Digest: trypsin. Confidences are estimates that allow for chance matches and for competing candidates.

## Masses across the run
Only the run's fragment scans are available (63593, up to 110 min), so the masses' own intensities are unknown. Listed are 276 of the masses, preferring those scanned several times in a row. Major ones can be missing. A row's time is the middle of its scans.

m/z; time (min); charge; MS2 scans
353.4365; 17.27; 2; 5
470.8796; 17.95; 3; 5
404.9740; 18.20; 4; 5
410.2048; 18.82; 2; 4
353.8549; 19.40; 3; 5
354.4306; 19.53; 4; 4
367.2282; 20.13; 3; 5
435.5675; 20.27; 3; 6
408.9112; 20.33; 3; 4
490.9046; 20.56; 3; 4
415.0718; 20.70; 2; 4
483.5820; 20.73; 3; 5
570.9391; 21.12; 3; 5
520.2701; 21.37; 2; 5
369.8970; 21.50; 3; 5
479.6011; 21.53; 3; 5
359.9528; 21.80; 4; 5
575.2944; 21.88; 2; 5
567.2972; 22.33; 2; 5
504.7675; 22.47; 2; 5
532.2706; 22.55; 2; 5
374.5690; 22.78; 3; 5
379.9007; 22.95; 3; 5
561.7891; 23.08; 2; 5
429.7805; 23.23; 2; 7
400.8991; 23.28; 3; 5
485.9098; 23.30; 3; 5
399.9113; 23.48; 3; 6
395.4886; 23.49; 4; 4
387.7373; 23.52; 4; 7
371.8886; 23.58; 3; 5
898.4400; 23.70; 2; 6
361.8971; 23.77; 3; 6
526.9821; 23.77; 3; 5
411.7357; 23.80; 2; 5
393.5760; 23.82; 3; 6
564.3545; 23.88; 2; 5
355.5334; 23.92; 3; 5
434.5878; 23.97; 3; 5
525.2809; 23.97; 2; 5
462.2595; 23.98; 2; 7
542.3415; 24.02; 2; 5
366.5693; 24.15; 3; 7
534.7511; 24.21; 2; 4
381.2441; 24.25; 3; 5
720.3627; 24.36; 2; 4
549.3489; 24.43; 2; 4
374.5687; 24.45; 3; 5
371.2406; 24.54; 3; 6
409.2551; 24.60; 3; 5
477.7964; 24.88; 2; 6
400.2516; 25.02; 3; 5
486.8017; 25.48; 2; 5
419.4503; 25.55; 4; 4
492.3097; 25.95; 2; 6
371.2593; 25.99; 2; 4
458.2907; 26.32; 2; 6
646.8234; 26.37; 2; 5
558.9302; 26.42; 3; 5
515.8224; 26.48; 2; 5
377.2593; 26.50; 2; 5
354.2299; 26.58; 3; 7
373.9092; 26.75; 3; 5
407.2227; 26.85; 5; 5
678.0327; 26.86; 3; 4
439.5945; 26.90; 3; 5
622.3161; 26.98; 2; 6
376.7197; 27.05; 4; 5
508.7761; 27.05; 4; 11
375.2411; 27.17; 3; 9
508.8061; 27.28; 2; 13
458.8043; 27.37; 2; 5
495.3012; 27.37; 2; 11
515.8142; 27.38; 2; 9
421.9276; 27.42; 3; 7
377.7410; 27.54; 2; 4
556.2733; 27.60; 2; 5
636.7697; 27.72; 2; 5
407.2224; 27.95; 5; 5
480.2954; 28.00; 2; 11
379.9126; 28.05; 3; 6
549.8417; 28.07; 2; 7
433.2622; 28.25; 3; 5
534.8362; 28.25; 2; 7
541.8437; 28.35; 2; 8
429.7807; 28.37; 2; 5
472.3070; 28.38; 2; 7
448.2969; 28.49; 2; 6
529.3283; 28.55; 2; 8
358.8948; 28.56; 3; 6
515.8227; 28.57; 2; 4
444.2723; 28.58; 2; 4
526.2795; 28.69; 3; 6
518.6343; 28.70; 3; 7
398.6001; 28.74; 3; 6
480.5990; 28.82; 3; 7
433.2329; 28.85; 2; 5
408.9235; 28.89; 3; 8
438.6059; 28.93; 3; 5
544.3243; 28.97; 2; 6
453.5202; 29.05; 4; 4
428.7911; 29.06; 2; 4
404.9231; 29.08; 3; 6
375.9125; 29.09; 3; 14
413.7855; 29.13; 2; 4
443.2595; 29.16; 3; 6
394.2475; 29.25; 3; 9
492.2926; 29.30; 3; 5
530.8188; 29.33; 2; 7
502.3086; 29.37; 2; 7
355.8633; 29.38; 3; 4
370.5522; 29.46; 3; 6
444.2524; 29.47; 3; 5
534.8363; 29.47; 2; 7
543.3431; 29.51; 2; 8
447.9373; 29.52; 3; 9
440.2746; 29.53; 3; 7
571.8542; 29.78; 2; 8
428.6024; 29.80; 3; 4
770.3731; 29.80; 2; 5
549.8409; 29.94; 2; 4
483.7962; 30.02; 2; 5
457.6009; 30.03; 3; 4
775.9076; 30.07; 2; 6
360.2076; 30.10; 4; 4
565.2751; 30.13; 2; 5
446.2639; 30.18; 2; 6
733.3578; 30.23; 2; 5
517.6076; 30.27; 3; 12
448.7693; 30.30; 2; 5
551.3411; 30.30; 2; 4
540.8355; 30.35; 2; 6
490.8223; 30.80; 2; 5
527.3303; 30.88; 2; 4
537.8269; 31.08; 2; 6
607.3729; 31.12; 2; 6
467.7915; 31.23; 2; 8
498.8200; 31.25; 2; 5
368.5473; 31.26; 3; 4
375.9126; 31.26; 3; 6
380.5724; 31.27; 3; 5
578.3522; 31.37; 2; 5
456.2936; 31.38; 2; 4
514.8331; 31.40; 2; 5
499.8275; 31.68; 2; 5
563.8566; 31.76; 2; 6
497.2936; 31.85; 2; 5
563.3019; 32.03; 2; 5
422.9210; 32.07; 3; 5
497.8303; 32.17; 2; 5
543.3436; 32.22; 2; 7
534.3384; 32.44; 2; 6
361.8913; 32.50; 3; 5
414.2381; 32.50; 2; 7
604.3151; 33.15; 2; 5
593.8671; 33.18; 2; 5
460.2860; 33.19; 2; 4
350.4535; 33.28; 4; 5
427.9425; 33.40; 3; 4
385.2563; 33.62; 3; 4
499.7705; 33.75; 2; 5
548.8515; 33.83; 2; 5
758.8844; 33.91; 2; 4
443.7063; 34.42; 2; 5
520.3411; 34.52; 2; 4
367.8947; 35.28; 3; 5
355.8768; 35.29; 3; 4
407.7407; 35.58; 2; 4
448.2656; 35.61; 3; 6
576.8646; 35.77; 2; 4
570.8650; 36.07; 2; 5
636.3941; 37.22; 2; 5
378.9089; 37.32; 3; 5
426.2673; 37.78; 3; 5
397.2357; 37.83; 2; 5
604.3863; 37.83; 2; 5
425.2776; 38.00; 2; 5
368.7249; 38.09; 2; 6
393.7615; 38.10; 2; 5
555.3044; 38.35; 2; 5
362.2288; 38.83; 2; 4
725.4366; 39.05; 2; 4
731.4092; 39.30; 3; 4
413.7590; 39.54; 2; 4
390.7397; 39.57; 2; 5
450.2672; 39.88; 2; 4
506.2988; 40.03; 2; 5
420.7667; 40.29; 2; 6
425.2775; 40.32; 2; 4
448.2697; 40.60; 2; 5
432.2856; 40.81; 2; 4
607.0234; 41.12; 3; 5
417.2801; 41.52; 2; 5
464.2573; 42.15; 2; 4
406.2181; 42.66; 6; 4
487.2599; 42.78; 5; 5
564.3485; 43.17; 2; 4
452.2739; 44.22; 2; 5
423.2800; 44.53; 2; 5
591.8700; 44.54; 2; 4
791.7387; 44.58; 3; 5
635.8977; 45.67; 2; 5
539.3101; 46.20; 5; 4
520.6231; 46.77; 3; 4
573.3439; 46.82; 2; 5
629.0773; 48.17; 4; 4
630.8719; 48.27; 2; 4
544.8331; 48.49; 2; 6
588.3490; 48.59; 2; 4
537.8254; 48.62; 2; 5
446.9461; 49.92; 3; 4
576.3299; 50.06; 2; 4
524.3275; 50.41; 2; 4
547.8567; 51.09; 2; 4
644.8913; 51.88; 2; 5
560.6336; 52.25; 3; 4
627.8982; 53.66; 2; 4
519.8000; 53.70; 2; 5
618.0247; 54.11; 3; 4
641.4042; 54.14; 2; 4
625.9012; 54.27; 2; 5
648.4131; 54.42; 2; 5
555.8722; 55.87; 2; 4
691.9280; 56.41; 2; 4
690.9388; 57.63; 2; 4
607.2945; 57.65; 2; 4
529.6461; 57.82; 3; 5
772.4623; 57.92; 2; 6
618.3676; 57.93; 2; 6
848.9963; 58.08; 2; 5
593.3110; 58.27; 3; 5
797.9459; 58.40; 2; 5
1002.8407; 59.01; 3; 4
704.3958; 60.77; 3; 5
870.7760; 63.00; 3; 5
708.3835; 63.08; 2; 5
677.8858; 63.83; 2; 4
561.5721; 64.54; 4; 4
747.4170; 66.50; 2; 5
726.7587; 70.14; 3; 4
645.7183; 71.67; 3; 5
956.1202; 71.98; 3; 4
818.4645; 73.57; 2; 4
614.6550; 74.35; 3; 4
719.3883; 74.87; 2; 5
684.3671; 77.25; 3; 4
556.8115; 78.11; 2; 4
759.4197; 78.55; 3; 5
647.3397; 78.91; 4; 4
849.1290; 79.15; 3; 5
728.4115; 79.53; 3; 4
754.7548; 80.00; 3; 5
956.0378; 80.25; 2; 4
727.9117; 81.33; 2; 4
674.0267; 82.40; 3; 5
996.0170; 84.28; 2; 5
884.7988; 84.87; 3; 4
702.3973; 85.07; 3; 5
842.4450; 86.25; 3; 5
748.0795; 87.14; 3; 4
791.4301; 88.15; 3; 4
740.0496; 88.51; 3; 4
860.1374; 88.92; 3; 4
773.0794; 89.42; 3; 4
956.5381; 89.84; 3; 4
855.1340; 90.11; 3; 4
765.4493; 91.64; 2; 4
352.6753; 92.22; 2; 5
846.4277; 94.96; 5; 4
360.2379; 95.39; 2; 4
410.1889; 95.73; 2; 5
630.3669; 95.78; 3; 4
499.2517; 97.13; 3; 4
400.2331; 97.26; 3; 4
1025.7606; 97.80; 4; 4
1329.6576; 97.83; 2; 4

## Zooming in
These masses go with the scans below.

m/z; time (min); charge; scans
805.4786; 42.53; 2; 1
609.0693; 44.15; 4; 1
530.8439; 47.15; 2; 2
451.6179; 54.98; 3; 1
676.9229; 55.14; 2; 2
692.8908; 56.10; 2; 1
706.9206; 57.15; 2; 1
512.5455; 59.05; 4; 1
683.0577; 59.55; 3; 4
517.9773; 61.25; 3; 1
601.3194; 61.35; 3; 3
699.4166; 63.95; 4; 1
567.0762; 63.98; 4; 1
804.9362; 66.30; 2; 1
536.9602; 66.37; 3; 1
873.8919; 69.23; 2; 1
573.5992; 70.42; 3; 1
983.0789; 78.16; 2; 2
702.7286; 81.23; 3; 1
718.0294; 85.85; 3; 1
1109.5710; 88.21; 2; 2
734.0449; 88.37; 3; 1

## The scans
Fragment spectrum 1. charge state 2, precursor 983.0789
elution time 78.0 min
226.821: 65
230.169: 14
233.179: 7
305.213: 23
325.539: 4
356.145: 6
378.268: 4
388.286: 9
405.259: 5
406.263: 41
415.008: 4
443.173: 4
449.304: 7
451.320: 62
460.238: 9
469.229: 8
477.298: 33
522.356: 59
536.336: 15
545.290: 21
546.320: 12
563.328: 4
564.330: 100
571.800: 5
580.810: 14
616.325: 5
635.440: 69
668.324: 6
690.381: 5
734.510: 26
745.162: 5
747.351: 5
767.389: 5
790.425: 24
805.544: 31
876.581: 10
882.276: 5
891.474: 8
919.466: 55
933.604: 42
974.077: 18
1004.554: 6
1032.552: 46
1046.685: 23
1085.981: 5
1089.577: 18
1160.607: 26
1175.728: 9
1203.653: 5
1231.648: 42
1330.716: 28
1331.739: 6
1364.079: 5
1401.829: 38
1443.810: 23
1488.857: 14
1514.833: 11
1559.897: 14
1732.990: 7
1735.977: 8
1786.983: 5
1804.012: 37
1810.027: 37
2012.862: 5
ID: [+304.2071]-TASPEEIGAAVLAK[+304.2071] (prob. 0.99)
Fragment matches: 305.213: whole tag, 356.145: PEE internal, 378.268: a1+, 406.263: b1+, 449.304: a2+, 451.320: y1+, 469.229: PEEI internal, 477.298: b2+, 522.356: y2+, 536.336: a3+, 546.320: b3-H2O+, 564.330: b3+, 635.440: y3+, 734.510: y4+, 790.425: b5+, 805.544: y5+, 876.581: y6+, 891.474: a6+, 919.466: b6+, 933.604: y7+, 974.077: parent-H2O++, 1004.554: a7+, 1032.552: b7+, 1046.685: y8+, 1089.577: b8+, 1160.607: b9+, 1175.728: y9+, 1203.653: a10+, 1231.648: b10+, 1330.716: b11+, 1401.829: y11+, 1443.810: b12+, 1488.857: y12+, 1514.833: b13+, 1559.897: y13+

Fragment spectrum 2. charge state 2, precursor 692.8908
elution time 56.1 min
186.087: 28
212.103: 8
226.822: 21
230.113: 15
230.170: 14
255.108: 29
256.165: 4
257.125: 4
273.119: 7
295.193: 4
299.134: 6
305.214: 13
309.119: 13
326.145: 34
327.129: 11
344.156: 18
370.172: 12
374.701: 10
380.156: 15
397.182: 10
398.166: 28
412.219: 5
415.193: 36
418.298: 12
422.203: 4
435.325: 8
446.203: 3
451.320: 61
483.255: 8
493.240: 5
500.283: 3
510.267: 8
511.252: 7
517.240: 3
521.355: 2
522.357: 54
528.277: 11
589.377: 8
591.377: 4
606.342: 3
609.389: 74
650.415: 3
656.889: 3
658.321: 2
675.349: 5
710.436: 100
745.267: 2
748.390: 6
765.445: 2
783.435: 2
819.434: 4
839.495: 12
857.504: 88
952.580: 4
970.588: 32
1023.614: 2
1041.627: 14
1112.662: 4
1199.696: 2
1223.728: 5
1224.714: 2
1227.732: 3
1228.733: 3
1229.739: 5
ID: NASAALFTSAK[+304.2071] (prob. 0.99)
Fragment matches: 186.087: b2+, 212.103: ASA-H2O internal, 230.113: ASA internal, 255.108: b3-H2O+, 256.165: AAL internal, 273.119: b3+, 305.214: whole tag, 326.145: b4-H2O+, 327.129: b4-NH3+, 344.156: b4+, 397.182: b5-H2O+, 398.166: b5-NH3+, 415.193: b5+, 451.320: y1+, 500.283: a6+, 510.267: b6-H2O+, 511.252: b6-NH3+, 522.357: y2+, 528.277: b6+, 591.377: y3-H2O+, 609.389: y3+, 658.321: b7-NH3+, 675.349: b7+, 710.436: y4+, 839.495: y5-H2O+, 857.504: y5+, 952.580: y6-H2O+, 970.588: y6+, 1023.614: y7-H2O+, 1041.627: y7+, 1112.662: y8+, 1199.696: y9+

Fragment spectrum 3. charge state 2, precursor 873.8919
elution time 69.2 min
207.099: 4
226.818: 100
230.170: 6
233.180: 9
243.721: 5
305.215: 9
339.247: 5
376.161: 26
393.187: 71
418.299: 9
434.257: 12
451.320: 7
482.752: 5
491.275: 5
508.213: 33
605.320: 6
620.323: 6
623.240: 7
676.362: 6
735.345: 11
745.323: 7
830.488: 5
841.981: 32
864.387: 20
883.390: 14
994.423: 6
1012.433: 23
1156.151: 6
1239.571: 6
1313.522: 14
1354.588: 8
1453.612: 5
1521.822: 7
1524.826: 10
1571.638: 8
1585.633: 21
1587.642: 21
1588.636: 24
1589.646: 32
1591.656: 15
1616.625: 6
ID: [+304.2071]-EGEDEFLDDW[+31.9898]R (prob. 0.90)
Fragment matches: 305.215: whole tag, 376.161: y2-NH3+, 393.187: y2+, 434.257: b1+, 491.275: b2+, 508.213: y3+, 620.323: b3+, 623.240: y4+, 735.345: b4+, 864.387: b5+, 883.390: y6+, 994.423: y7-H2O+, 1012.433: y7+, 1239.571: b8+, 1313.522: y10+, 1354.588: b9+

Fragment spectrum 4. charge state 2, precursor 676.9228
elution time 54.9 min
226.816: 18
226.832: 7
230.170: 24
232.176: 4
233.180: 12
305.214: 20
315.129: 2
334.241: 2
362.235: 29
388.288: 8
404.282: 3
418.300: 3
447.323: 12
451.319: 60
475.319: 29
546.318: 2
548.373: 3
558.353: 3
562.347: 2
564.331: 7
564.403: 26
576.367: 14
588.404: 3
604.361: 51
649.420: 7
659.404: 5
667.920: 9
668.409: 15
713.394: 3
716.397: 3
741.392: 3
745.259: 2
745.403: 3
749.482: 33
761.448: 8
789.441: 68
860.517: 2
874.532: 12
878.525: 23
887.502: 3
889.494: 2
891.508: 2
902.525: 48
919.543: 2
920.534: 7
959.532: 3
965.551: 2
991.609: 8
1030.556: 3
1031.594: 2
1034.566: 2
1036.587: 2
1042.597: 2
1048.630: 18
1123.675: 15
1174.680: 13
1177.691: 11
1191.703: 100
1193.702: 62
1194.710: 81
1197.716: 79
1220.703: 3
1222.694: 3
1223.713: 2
ID: [+304.2071]-GIEANIK[+304.2071] (prob. 0.90)
Fragment matches: 305.214: whole tag, 315.129: EAN internal, 334.241: a1+, 362.235: b1+, 447.323: a2+, 451.319: y1+, 475.319: b2+, 564.403: y2+, 576.367: a3+, 604.361: b3+, 667.920: parent-H2O++, 668.409: parent-NH3++, 749.482: y4+, 761.448: a5+, 789.441: b5+, 860.517: y5-H2O+, 874.532: a6+, 878.525: y5+, 902.525: b6+, 991.609: y6+

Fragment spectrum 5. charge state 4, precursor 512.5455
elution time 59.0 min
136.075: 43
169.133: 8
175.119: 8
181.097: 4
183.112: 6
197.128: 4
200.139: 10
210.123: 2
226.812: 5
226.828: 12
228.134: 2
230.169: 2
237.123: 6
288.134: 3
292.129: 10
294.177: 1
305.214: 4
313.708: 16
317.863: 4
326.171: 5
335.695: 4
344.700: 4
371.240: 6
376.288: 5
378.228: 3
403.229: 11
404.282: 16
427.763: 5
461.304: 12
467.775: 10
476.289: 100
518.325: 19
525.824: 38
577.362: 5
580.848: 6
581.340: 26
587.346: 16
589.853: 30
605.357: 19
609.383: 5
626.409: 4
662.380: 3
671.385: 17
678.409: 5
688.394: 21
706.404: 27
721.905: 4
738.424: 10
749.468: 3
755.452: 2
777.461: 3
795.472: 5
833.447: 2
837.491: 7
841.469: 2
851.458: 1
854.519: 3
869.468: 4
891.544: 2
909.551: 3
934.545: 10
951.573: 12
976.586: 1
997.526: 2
ID: [+304.2071]-VGGSTYQVPVEVRPVR (prob. 0.99)
Fragment matches: 136.075: Imm-Y, 169.133: VP-CO internal, 175.119: y1+, 197.128: VP internal, 200.139: QV-CO internal, 228.134: QV internal, 292.129: YQ internal, 305.214: whole tag, 313.708: y5++, 317.863: y8+++, 326.171: PVE internal, 371.240: y3+, 376.288: a1+, 378.228: y6++, 404.282: b1+, 427.763: y7++, 461.304: b2+, 467.775: y8-NH3++, 476.289: y8++, 518.325: b3+, 525.824: y9++, 577.362: a4+, 580.848: y10-H2O++, 581.340: y10-NH3++, 587.346: b4-H2O+, 589.853: y10++, 605.357: b4+, 609.383: y5-NH3+, 626.409: y5+, 662.380: y11-H2O++, 671.385: y11++, 678.409: a5+, 688.394: b5-H2O+, 706.404: b5+, 721.905: y12++, 738.424: y6-NH3+, 755.452: y6+, 837.491: y7-NH3+, 841.469: a6+, 851.458: b6-H2O+, 854.519: y7+, 869.468: b6+, 934.545: y8-NH3+, 951.573: y8+, 997.526: b7+

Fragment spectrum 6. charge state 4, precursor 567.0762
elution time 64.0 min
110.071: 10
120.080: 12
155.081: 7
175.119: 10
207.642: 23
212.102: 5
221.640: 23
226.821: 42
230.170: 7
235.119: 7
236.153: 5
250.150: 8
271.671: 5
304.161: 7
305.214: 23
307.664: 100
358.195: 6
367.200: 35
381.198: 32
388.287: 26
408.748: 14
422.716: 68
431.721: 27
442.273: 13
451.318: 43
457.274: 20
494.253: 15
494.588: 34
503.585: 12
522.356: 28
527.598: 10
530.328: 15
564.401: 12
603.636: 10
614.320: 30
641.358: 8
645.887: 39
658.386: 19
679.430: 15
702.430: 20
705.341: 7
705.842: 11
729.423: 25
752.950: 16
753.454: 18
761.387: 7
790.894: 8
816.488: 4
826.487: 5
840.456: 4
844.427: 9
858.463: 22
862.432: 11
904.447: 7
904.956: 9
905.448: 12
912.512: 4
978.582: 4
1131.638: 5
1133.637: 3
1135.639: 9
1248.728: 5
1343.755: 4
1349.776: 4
ID: [+304.2071]-HGDFTIK[+304.2071]EAQLLER (prob. 0.99)
Fragment matches: 110.071: Imm-H, 120.080: Imm-F, 175.119: y1+, 221.640: b1++, 250.150: b2++, 304.161: y2+, 305.214: whole tag, 307.664: b3++, 381.198: b4++, 422.716: b5-H2O++, 431.721: b5++, 442.273: b1+, 530.328: y4+, 614.320: b3+, 641.358: y5-NH3+, 645.887: y8++, 658.386: y5+, 702.430: y9++, 729.423: y6+, 752.950: y10++, 753.454: y10++ isotope, 761.387: b4+, 826.487: y11++, 840.456: y7-H2O+, 844.427: b5-H2O+, 858.463: y7+, 862.432: b5+, 912.512: y13++

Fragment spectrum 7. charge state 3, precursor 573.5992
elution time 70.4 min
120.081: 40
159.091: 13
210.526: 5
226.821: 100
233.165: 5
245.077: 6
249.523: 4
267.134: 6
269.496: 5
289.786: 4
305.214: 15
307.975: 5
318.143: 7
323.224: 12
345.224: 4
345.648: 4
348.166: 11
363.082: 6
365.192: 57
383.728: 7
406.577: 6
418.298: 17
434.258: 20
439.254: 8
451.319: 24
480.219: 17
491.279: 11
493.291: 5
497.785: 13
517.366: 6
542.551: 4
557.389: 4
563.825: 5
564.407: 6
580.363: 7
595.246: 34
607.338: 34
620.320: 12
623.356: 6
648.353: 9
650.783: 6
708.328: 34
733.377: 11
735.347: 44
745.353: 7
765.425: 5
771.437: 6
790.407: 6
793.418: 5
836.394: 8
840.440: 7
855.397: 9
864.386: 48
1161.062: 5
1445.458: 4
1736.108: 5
Compared with scan 3, this peptide measures about 27.99 Da lighter. Shared peaks include that scan's b1+, b2+, b3+, b4+ and b5+. Moved by the same mass: scan 3's y2+ to 365.192, y3+ to 480.219, y4+ to 595.246, y6+ to 855.397.
ID: [+304.2071]-EGEDEFLDDW[+3.9949]R (prob. 0.90)
Fragment matches: 120.081: Imm-F, 159.091: Imm-W, 245.077: ED internal, 305.214: whole tag, 348.166: y2-NH3+, 365.192: y2+, 434.258: b1+, 480.219: y3+, 491.279: b2+, 595.246: y4+, 620.320: b3+, 708.328: y5+, 735.347: b4+, 836.394: a5+, 855.397: y6+, 864.386: b5+

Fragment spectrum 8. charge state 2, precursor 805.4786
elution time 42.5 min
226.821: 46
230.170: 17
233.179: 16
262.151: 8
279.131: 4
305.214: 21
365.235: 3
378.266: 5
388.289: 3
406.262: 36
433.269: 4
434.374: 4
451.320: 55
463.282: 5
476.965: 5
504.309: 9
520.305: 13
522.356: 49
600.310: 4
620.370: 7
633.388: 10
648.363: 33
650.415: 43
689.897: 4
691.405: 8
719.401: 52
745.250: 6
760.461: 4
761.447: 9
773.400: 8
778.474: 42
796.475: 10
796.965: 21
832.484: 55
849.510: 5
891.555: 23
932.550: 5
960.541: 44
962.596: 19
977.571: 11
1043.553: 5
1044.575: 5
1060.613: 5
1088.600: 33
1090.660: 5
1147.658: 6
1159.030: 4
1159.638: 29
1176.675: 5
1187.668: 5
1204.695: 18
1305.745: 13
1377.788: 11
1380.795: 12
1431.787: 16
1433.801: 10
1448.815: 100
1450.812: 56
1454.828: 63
ID: [+304.2071]-TGGQALQQAK[+304.2071] (prob. 0.99)
Fragment matches: 305.214: whole tag, 378.266: a1+, 406.262: b1+, 451.320: y1+, 463.282: b2+, 520.305: b3+, 522.356: y2+, 620.370: a4+, 633.388: y3-NH3+, 648.363: b4+, 650.415: y3+, 691.405: a5+, 719.401: b5+, 760.461: y4-H2O+, 761.447: y4-NH3+, 778.474: y4+, 796.475: parent-H2O++, 796.965: parent-NH3++, 832.484: b6+, 891.555: y5+, 932.550: a7+, 960.541: b7+, 962.596: y6+, 1060.613: a8+, 1088.600: b8+, 1090.660: y7+, 1159.638: b9+, 1187.668: y9-NH3+, 1204.695: y9+

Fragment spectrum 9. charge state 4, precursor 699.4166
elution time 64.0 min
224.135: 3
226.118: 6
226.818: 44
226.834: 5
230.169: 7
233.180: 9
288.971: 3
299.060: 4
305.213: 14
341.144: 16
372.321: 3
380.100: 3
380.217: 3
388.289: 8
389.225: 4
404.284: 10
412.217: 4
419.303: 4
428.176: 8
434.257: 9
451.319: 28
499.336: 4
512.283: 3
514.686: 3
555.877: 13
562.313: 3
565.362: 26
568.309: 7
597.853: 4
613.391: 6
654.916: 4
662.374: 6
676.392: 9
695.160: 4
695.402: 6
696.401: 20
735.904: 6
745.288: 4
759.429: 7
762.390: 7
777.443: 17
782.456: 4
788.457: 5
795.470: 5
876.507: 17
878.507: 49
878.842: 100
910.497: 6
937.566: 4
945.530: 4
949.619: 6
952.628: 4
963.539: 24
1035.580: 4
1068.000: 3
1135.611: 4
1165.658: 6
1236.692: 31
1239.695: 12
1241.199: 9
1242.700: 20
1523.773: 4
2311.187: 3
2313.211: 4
ID: [+304.2071]-EQAEK[+304.2071]EFVDIK[+304.2071]NK[+304.2071] (prob. 0.99)
Fragment matches: 305.213: whole tag, 434.257: b1+, 451.319: y1+, 499.336: y3++, 555.877: y4++, 562.313: b2+, 565.362: y2+, 597.853: b5++, 613.391: y5++, 662.374: b6++, 695.160: parent-NH3++++, 735.904: b7++, 762.390: b4+
Probably mixed in: [+304.2071]-SIGNTVSPQDVMNK[+304.2071], charge 3, m/z 700.05; its peaks: 676.392: b4+, 696.401: y3+, 777.443: b5+, 795.470: y4+, 876.507: b6+, 910.497: y5+, 963.539: b7+, 1135.611: y7+

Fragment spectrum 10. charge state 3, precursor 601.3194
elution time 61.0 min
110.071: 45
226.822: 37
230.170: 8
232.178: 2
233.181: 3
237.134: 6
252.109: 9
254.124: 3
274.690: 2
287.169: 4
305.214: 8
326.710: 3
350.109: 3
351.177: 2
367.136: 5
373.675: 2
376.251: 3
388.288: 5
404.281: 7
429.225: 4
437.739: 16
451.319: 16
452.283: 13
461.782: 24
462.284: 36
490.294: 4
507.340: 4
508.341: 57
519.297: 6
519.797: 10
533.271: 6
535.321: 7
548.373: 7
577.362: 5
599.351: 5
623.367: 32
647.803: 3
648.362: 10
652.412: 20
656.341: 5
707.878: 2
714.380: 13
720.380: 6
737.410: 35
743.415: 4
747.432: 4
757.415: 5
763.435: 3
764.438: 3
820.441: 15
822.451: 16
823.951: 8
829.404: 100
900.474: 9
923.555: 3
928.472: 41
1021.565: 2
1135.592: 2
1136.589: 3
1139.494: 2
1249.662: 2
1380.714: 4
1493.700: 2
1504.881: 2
ID: [+304.2071]-FFDDVHNN[+0.9840]GK[+304.2071] (prob. 0.99)
Fragment matches: 110.071: Imm-H, 237.134: VH internal, 252.109: HN internal, 305.214: whole tag, 351.177: VHN internal, 367.136: HNN[+0.9840] internal, 429.225: y5-NH3++, 437.739: y5++, 451.319: y1+, 452.283: b1+, 508.341: y2+, 533.271: b6++, 599.351: b2+, 623.367: y3+, 647.803: b8++, 714.380: b3+, 720.380: y4-NH3+, 737.410: y4+, 829.404: b4+, 900.474: a5+, 928.472: b5+

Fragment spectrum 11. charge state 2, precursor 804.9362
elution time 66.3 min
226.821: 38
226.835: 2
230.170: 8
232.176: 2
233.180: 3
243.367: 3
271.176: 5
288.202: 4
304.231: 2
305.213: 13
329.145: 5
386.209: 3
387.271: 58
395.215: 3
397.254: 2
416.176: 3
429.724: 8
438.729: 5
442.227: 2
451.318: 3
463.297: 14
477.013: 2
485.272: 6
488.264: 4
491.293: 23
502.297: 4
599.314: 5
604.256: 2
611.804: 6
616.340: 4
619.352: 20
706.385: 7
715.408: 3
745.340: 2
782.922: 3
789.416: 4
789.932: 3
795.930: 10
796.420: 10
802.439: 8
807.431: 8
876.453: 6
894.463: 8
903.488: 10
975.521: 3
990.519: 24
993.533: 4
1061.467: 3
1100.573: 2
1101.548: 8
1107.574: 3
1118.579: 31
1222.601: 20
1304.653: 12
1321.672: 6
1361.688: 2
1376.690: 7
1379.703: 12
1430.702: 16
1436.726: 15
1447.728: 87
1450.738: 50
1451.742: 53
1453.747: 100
ID: [+304.2071]-WQSTSVNDVLR (prob. 0.99)
Fragment matches: 271.176: y2-NH3+, 288.202: y2+, 305.213: whole tag, 329.145: VND internal, 387.271: y3+, 416.176: SVND internal, 442.227: NDVL internal, 463.297: a1+, 485.272: y4-NH3+, 491.293: b1+, 502.297: y4+, 599.314: y5-NH3+, 616.340: y5+, 619.352: b2+, 706.385: b3+, 715.408: y6+, 789.416: b4-H2O+, 795.930: parent-H2O++, 796.420: parent-NH3++, 802.439: y7+, 807.431: b4+, 876.453: b5-H2O+, 894.463: b5+, 903.488: y8+, 975.521: b6-H2O+, 990.519: y9+, 993.533: b6+, 1100.573: y10-H2O+, 1101.548: y10-NH3+, 1107.574: b7+, 1118.579: y10+, 1222.601: b8+, 1304.653: b9-NH3+, 1321.672: b9+

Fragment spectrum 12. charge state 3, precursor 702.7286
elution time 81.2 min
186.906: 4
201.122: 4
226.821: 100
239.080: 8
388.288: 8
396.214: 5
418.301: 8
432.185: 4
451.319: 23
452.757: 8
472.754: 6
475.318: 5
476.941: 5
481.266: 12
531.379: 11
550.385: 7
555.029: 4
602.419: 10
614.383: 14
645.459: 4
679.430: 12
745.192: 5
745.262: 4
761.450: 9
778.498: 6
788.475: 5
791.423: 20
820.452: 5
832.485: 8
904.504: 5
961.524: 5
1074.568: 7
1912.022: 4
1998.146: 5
ID: [+304.2071]-AVDSNIGAEIAFYK[+304.2071] (prob. 0.99)
Fragment matches: 451.319: y1+, 475.318: b2+, 614.383: y2+, 761.450: y3+, 791.423: b5+, 832.485: y4+, 904.504: b6+, 961.524: b7+

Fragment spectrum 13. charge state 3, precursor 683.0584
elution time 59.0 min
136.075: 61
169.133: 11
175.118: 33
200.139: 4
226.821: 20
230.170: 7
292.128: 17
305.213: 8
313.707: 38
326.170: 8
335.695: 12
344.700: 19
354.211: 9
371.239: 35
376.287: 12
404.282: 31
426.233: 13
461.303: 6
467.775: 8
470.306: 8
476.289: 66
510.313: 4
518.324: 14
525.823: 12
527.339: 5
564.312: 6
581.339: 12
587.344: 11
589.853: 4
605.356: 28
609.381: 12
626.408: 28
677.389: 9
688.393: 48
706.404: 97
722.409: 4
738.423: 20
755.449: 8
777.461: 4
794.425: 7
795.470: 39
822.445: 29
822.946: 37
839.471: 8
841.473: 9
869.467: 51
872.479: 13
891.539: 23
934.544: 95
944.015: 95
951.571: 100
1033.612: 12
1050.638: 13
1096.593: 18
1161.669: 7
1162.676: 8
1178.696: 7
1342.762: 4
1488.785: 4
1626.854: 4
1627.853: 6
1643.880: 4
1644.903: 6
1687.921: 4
Same neutral mass as scan 5, in a different charge state and at about the same time. Recurring here: that scan's y3+, y5+, y5++, y6+, y8+, y8++, y9++ and y10++.
ID: [+304.2071]-VGGSTYQVPVEVRPVR (prob. 0.99)
Fragment matches: 136.075: Imm-Y, 175.118: y1+, 292.128: YQ internal, 305.213: whole tag, 313.707: y5++, 326.170: PVE internal, 354.211: y3-NH3+, 371.239: y3+, 376.287: a1+, 404.282: b1+, 461.303: b2+, 467.775: y8-NH3++, 476.289: y8++, 510.313: y4-NH3+, 518.324: b3+, 525.823: y9++, 527.339: y4+, 581.339: y10-NH3++, 587.344: b4-H2O+, 589.853: y10++, 605.356: b4+, 609.381: y5-NH3+, 626.408: y5+, 688.393: b5-H2O+, 706.404: b5+, 738.423: y6-NH3+, 755.449: y6+, 822.445: y15++, 822.946: y15++ isotope, 841.473: a6+, 869.467: b6+, 934.544: y8-NH3+, 951.571: y8+, 1033.612: y9-NH3+, 1050.638: y9+, 1096.593: b8+, 1161.669: y10-NH3+, 1162.676: y10-NH3+ isotope, 1178.696: y10+, 1626.854: y15-NH3+, 1627.853: y15-NH3+ isotope, 1643.880: y15+

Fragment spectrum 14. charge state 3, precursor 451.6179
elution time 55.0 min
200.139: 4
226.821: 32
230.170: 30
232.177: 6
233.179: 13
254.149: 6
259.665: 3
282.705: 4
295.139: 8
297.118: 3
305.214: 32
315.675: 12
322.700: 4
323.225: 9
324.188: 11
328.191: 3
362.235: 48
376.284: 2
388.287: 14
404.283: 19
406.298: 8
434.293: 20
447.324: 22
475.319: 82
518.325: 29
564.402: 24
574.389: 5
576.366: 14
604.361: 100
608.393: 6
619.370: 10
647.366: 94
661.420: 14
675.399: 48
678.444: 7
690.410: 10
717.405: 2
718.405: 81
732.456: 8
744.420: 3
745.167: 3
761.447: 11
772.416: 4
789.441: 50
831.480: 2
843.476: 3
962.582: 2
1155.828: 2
The same neutral mass as scan 4, in a different charge state and at about the same time. Shared peaks include scan 4's b1+, b2+, b3+, b5+ and y2+.
ID: [+304.2071]-GIEANIK[+304.2071] (prob. 0.95)
Fragment matches: 282.705: y2++, 305.214: whole tag, 362.235: b1+, 434.293: y1-NH3+, 447.324: a2+, 475.319: b2+, 564.402: y2+, 576.366: a3+, 604.361: b3+, 661.420: y3-NH3+, 675.399: b4+, 678.444: y3+, 732.456: y4-NH3+, 761.447: a5+, 772.416: b5-NH3+, 789.441: b5+

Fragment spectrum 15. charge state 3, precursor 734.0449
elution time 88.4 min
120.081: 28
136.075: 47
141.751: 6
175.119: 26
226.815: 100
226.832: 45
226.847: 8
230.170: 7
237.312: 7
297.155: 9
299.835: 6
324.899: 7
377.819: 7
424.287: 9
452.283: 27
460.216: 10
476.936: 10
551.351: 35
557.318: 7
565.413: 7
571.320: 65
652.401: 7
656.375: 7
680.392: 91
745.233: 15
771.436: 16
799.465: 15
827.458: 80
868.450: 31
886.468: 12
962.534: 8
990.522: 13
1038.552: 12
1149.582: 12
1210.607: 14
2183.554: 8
ID: [+304.2071]-FVEFYGDGLD[-18.0106]SLPLADR (prob. 0.65); alternatively [+304.2071]-FVEFYGD[-18.0106]GLDSLPLADR (prob. 0.20)
Positional isomers that this scan does not fully resolve.
Fragment matches (first sequence): 120.081: Imm-F, 136.075: Imm-Y, 175.119: y1+, 424.287: a1+, 452.283: b1+, 551.351: b2+, 571.320: y5+, 652.401: a3+, 680.392: b3+, 771.436: y7+, 799.465: a4+, 827.458: b4+, 868.450: y8+, 962.534: a5+, 990.522: b5+, 1038.552: y10+, 1210.607: y12+

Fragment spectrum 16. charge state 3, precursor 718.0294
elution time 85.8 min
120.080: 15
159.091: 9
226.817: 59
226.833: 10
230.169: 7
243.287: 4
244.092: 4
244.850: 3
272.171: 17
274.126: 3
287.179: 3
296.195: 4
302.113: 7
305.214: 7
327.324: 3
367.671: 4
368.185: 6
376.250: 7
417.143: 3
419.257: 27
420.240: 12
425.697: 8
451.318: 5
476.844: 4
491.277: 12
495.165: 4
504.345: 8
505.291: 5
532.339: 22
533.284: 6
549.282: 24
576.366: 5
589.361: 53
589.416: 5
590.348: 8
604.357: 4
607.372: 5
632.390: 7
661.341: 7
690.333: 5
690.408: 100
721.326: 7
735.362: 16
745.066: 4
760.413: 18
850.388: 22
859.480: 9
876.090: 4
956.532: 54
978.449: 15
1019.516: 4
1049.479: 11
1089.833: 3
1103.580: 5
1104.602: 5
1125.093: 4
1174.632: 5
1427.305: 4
ID: [+304.2071]-DEWDQAFPVVQGMGLR (prob. 0.99)
Fragment matches: 120.080: Imm-F, 159.091: Imm-W, 296.195: PVV internal, 305.214: whole tag, 420.240: b1+, 533.284: y5+, 549.282: b2+, 661.341: y6+, 735.362: b3+, 760.413: y7+, 850.388: b4+, 859.480: y8+, 956.532: y9+, 978.449: b5+, 1049.479: b6+, 1174.632: y11+

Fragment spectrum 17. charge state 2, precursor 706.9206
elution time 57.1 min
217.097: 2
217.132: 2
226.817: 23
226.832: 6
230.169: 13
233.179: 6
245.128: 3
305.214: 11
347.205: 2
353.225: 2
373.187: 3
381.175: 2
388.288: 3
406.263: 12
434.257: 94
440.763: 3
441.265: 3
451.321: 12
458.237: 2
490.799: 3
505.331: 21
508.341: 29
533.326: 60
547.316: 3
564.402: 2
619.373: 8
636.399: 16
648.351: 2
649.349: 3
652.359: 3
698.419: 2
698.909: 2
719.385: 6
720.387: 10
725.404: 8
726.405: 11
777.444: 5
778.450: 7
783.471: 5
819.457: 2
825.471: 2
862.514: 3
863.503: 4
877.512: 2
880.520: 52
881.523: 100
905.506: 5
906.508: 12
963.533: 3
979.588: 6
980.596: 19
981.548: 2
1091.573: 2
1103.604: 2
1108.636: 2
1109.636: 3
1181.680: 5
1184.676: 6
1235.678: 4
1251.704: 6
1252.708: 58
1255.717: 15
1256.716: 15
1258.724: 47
ID: [+304.2071]-EVPFQGK[+304.2071] (prob. 0.99)
Fragment matches: 217.132: PF-CO internal, 245.128: PF internal, 305.214: whole tag, 373.187: PFQ internal, 406.263: a1+, 434.257: b1+, 440.763: y5++, 451.321: y1+, 505.331: a2+, 508.341: y2+, 533.326: b2+, 619.373: y3-NH3+, 636.399: y3+, 777.444: b4+, 783.471: y4+, 877.512: a5+, 880.520: y5+, 905.506: b5+, 979.588: y6+

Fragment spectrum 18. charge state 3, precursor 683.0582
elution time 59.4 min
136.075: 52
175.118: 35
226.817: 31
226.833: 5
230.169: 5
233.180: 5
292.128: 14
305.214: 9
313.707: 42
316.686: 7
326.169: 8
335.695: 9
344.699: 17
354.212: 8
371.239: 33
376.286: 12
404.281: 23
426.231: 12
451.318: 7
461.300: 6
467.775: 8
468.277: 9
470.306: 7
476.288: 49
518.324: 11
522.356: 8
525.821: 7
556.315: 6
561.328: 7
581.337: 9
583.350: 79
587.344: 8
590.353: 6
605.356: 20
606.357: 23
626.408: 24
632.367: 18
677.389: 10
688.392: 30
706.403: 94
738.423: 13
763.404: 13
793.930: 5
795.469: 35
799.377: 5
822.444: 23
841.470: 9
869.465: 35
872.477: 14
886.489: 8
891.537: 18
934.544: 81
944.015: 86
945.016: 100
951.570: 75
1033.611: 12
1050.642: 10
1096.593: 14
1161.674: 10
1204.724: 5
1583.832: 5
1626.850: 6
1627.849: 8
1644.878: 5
Same neutral mass as scan 5, at another charge and at about the same time. Recurring here: that scan's b6+, y1+, y3+, y5+, y5++, y8+, y8++ and y9++.
ID: [+304.2071]-VGGSTYQVPVEVRPVR (prob. 0.99)
Fragment matches: 136.075: Imm-Y, 175.118: y1+, 292.128: YQ internal, 305.214: whole tag, 313.707: y5++, 326.169: PVE internal, 354.212: y3-NH3+, 371.239: y3+, 376.286: a1+, 404.281: b1+, 461.300: b2+, 467.775: y8-NH3++, 468.277: y8-NH3++ isotope, 476.288: y8++, 518.324: b3+, 525.821: y9++, 581.337: y10-NH3++, 587.344: b4-H2O+, 605.356: b4+, 626.408: y5+, 688.392: b5-H2O+, 706.403: b5+, 738.423: y6-NH3+, 793.930: y14++, 822.444: y15++, 841.470: a6+, 869.465: b6+, 934.544: y8-NH3+, 951.570: y8+, 1033.611: y9-NH3+, 1050.642: y9+, 1096.593: b8+, 1161.674: y10-NH3+, 1626.850: y15-NH3+, 1627.849: y15-NH3+ isotope

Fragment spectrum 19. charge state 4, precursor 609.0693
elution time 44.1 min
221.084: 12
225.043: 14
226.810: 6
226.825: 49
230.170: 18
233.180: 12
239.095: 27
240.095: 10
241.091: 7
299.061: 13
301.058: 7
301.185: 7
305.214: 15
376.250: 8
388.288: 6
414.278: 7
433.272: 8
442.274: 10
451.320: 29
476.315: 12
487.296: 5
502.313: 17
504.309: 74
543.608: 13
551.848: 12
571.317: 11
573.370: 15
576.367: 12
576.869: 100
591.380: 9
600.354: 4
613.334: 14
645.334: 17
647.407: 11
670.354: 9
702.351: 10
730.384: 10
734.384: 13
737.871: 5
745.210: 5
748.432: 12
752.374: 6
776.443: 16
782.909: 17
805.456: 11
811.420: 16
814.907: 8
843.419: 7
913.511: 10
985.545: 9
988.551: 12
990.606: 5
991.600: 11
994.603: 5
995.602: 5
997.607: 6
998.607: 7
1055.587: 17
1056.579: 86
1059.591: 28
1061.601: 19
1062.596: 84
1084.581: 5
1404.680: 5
ID: [+304.2071]-AGAPFGPGANPM[+15.9949]HGRDQ[+0.9840]K[+304.2071] (prob. 0.75); alternatively [+304.2071]-AGAPFGPGAN[+0.9840]PM[+15.9949]HGRDQK[+304.2071] (prob. 0.10)
Positional isomers that this scan does not fully resolve.
Fragment matches (first sequence): 305.214: whole tag, 376.250: b1+, 433.272: b2+, 451.320: y1+, 476.315: a3+, 504.309: b3+, 543.608: y12+++, 613.334: y8-CH4SO++, 645.334: y8++, 670.354: y9-CH4SO++, 702.351: y9++, 737.871: y10++, 748.432: b5+, 782.909: y12-CH4SO++, 805.456: b6+, 811.420: y13-CH4SO++, 814.907: y12++, 843.419: y13++

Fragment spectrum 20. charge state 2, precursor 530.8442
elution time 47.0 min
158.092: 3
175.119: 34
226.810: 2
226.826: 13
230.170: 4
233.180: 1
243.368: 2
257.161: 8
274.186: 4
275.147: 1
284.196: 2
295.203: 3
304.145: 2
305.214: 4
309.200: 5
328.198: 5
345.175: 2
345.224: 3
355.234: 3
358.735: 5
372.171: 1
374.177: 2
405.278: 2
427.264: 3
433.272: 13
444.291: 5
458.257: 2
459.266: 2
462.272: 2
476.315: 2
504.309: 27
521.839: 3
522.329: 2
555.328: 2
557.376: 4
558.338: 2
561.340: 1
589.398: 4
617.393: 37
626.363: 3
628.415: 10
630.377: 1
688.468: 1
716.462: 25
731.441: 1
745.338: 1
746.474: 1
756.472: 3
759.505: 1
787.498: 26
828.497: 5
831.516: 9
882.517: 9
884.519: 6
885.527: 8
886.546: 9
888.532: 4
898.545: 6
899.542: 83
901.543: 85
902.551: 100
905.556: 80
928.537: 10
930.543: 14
ID: [+304.2071]-QAIVAVR (prob. 0.99)
Fragment matches: 158.092: y1-NH3+, 175.119: y1+, 257.161: y2-NH3+, 274.186: y2+, 284.196: AIV internal, 305.214: whole tag, 328.198: y3-NH3+, 345.224: y3+, 355.234: AIVA internal, 405.278: a1+, 427.264: y4-NH3+, 433.272: b1+, 444.291: y4+, 476.315: a2+, 504.309: b2+, 521.839: parent-H2O++, 522.329: parent-NH3++, 557.376: y5+, 589.398: a3+, 617.393: b3+, 628.415: y6+, 688.468: a4+, 716.462: b4+, 759.505: a5+, 787.498: b5+

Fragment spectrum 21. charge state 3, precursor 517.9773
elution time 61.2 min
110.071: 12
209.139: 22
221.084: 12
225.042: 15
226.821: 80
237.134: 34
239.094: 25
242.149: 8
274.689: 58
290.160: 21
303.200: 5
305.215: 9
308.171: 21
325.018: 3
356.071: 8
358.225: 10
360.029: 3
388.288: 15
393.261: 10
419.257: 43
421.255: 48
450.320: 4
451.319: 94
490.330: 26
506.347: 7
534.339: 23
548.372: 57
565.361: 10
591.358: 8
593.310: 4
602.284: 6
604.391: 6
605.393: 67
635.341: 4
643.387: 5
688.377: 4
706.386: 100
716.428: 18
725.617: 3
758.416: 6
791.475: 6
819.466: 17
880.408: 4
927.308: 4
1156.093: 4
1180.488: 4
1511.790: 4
ID: HVAILGDLQGPK[+304.2071] (prob. 0.99)
Fragment matches: 110.071: Imm-H, 209.139: a2+, 237.134: b2+, 242.149: LQ internal, 274.689: y2++, 290.160: b3-H2O+, 303.200: y3++, 305.215: whole tag, 308.171: b3+, 393.261: a4+, 421.255: b4+, 451.319: y1+, 506.347: a5+, 534.339: b5+, 548.372: y2+, 591.358: b6+, 605.393: y3+, 688.377: b7-H2O+, 706.386: b7+, 716.428: y4-NH3+, 791.475: a8+, 819.466: b8+

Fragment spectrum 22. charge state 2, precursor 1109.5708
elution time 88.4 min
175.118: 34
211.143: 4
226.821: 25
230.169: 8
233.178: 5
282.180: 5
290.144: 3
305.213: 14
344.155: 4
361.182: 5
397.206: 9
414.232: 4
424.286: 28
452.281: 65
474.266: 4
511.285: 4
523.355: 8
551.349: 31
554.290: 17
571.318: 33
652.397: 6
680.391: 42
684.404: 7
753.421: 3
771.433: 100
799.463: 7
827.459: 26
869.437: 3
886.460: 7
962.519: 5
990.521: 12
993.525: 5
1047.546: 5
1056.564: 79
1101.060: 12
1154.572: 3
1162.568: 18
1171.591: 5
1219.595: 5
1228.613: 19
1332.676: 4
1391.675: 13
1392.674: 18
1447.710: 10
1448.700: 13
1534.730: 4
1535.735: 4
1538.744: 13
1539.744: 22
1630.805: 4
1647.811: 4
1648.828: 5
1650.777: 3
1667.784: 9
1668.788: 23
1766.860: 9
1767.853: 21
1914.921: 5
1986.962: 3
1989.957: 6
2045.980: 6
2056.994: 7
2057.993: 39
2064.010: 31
ID: [+304.2071]-FVEFYGDGLDSLPLADR (prob. 0.99)
Fragment matches: 175.118: y1+, 211.143: LP internal, 282.180: PLA internal, 290.144: y2+, 305.213: whole tag, 344.155: y3-NH3+, 361.182: y3+, 397.206: PLAD internal, 424.286: a1+, 452.281: b1+, 474.266: y4+, 523.355: a2+, 551.349: b2+, 554.290: y5-NH3+, 571.318: y5+, 652.397: a3+, 680.391: b3+, 684.404: y6+, 753.421: y7-H2O+, 771.433: y7+, 799.463: a4+, 827.459: b4+, 869.437: y8-NH3+, 886.460: y8+, 990.521: b5+, 1047.546: b6+, 1056.564: y10+, 1101.060: parent-NH3++, 1154.572: y11-NH3+, 1162.568: b7+, 1171.591: y11+, 1219.595: b8+, 1228.613: y12+, 1332.676: b9+, 1391.675: y13+, 1392.674: y13+ isotope, 1447.710: b10+, 1534.730: b11+, 1535.735: b11+ isotope, 1538.744: y14+, 1539.744: y14+ isotope, 1647.811: b12+, 1667.784: y15+, 1766.860: y16+

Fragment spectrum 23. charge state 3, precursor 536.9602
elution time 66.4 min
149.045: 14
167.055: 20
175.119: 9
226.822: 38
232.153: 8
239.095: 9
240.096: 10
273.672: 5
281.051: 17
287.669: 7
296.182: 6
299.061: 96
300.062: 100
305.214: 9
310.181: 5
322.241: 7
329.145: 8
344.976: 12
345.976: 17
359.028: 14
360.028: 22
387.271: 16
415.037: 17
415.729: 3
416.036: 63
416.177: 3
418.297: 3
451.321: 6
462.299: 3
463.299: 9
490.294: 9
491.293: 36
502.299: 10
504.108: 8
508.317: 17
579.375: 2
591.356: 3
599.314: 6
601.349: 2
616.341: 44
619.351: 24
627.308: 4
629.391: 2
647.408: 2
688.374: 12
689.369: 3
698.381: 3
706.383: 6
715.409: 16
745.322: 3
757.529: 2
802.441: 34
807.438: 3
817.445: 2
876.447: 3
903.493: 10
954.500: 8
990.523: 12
Same neutral mass as scan 11, at another charge and at about the same time. Shared peaks include that scan's b4+, y3+, y4+, y5+, y6+, y7+, y8+ and y9+.
ID: [+304.2071]-WQSTSVNDVLR (prob. 0.99)
Fragment matches: 175.119: y1+, 305.214: whole tag, 329.145: VND internal, 387.271: y3+, 416.177: SVND internal, 463.299: a1+, 491.293: b1+, 502.299: y4+, 591.356: a2+, 599.314: y5-NH3+, 616.341: y5+, 619.351: b2+, 688.374: b3-H2O+, 698.381: y6-NH3+, 706.383: b3+, 715.409: y6+, 802.441: y7+, 807.438: b4+, 876.447: b5-H2O+, 903.493: y8+, 990.523: y9+

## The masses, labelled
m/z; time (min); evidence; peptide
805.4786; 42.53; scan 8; [+304.2071]-TGGQALQQAK[+304.2071]
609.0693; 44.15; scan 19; [+304.2071]-AGAPFGPGANPM[+15.9949]HGRDQ[+0.9840]K[+304.2071] (site uncertain)
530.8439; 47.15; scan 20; [+304.2071]-QAIVAVR
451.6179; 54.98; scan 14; [+304.2071]-GIEANIK[+304.2071]
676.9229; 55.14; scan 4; [+304.2071]-GIEANIK[+304.2071]
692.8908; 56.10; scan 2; NASAALFTSAK[+304.2071]
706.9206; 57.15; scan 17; [+304.2071]-EVPFQGK[+304.2071]
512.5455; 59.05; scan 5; [+304.2071]-VGGSTYQVPVEVRPVR
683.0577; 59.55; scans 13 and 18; [+304.2071]-VGGSTYQVPVEVRPVR
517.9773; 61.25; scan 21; HVAILGDLQGPK[+304.2071]
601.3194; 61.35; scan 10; [+304.2071]-FFDDVHNN[+0.9840]GK[+304.2071]
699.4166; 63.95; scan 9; [+304.2071]-EQAEK[+304.2071]EFVDIK[+304.2071]NK[+304.2071]
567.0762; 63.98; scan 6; [+304.2071]-HGDFTIK[+304.2071]EAQLLER
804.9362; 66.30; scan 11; [+304.2071]-WQSTSVNDVLR
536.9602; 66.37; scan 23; [+304.2071]-WQSTSVNDVLR
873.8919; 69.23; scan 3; [+304.2071]-EGEDEFLDDW[+31.9898]R
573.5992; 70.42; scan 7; [+304.2071]-EGEDEFLDDW[+3.9949]R
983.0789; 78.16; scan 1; [+304.2071]-TASPEEIGAAVLAK[+304.2071]
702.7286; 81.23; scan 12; [+304.2071]-AVDSNIGAEIAFYK[+304.2071]
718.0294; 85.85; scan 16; [+304.2071]-DEWDQAFPVVQGMGLR
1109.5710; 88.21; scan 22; [+304.2071]-FVEFYGDGLDSLPLADR
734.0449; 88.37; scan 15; [+304.2071]-FVEFYGDGLD[-18.0106]SLPLADR (site uncertain)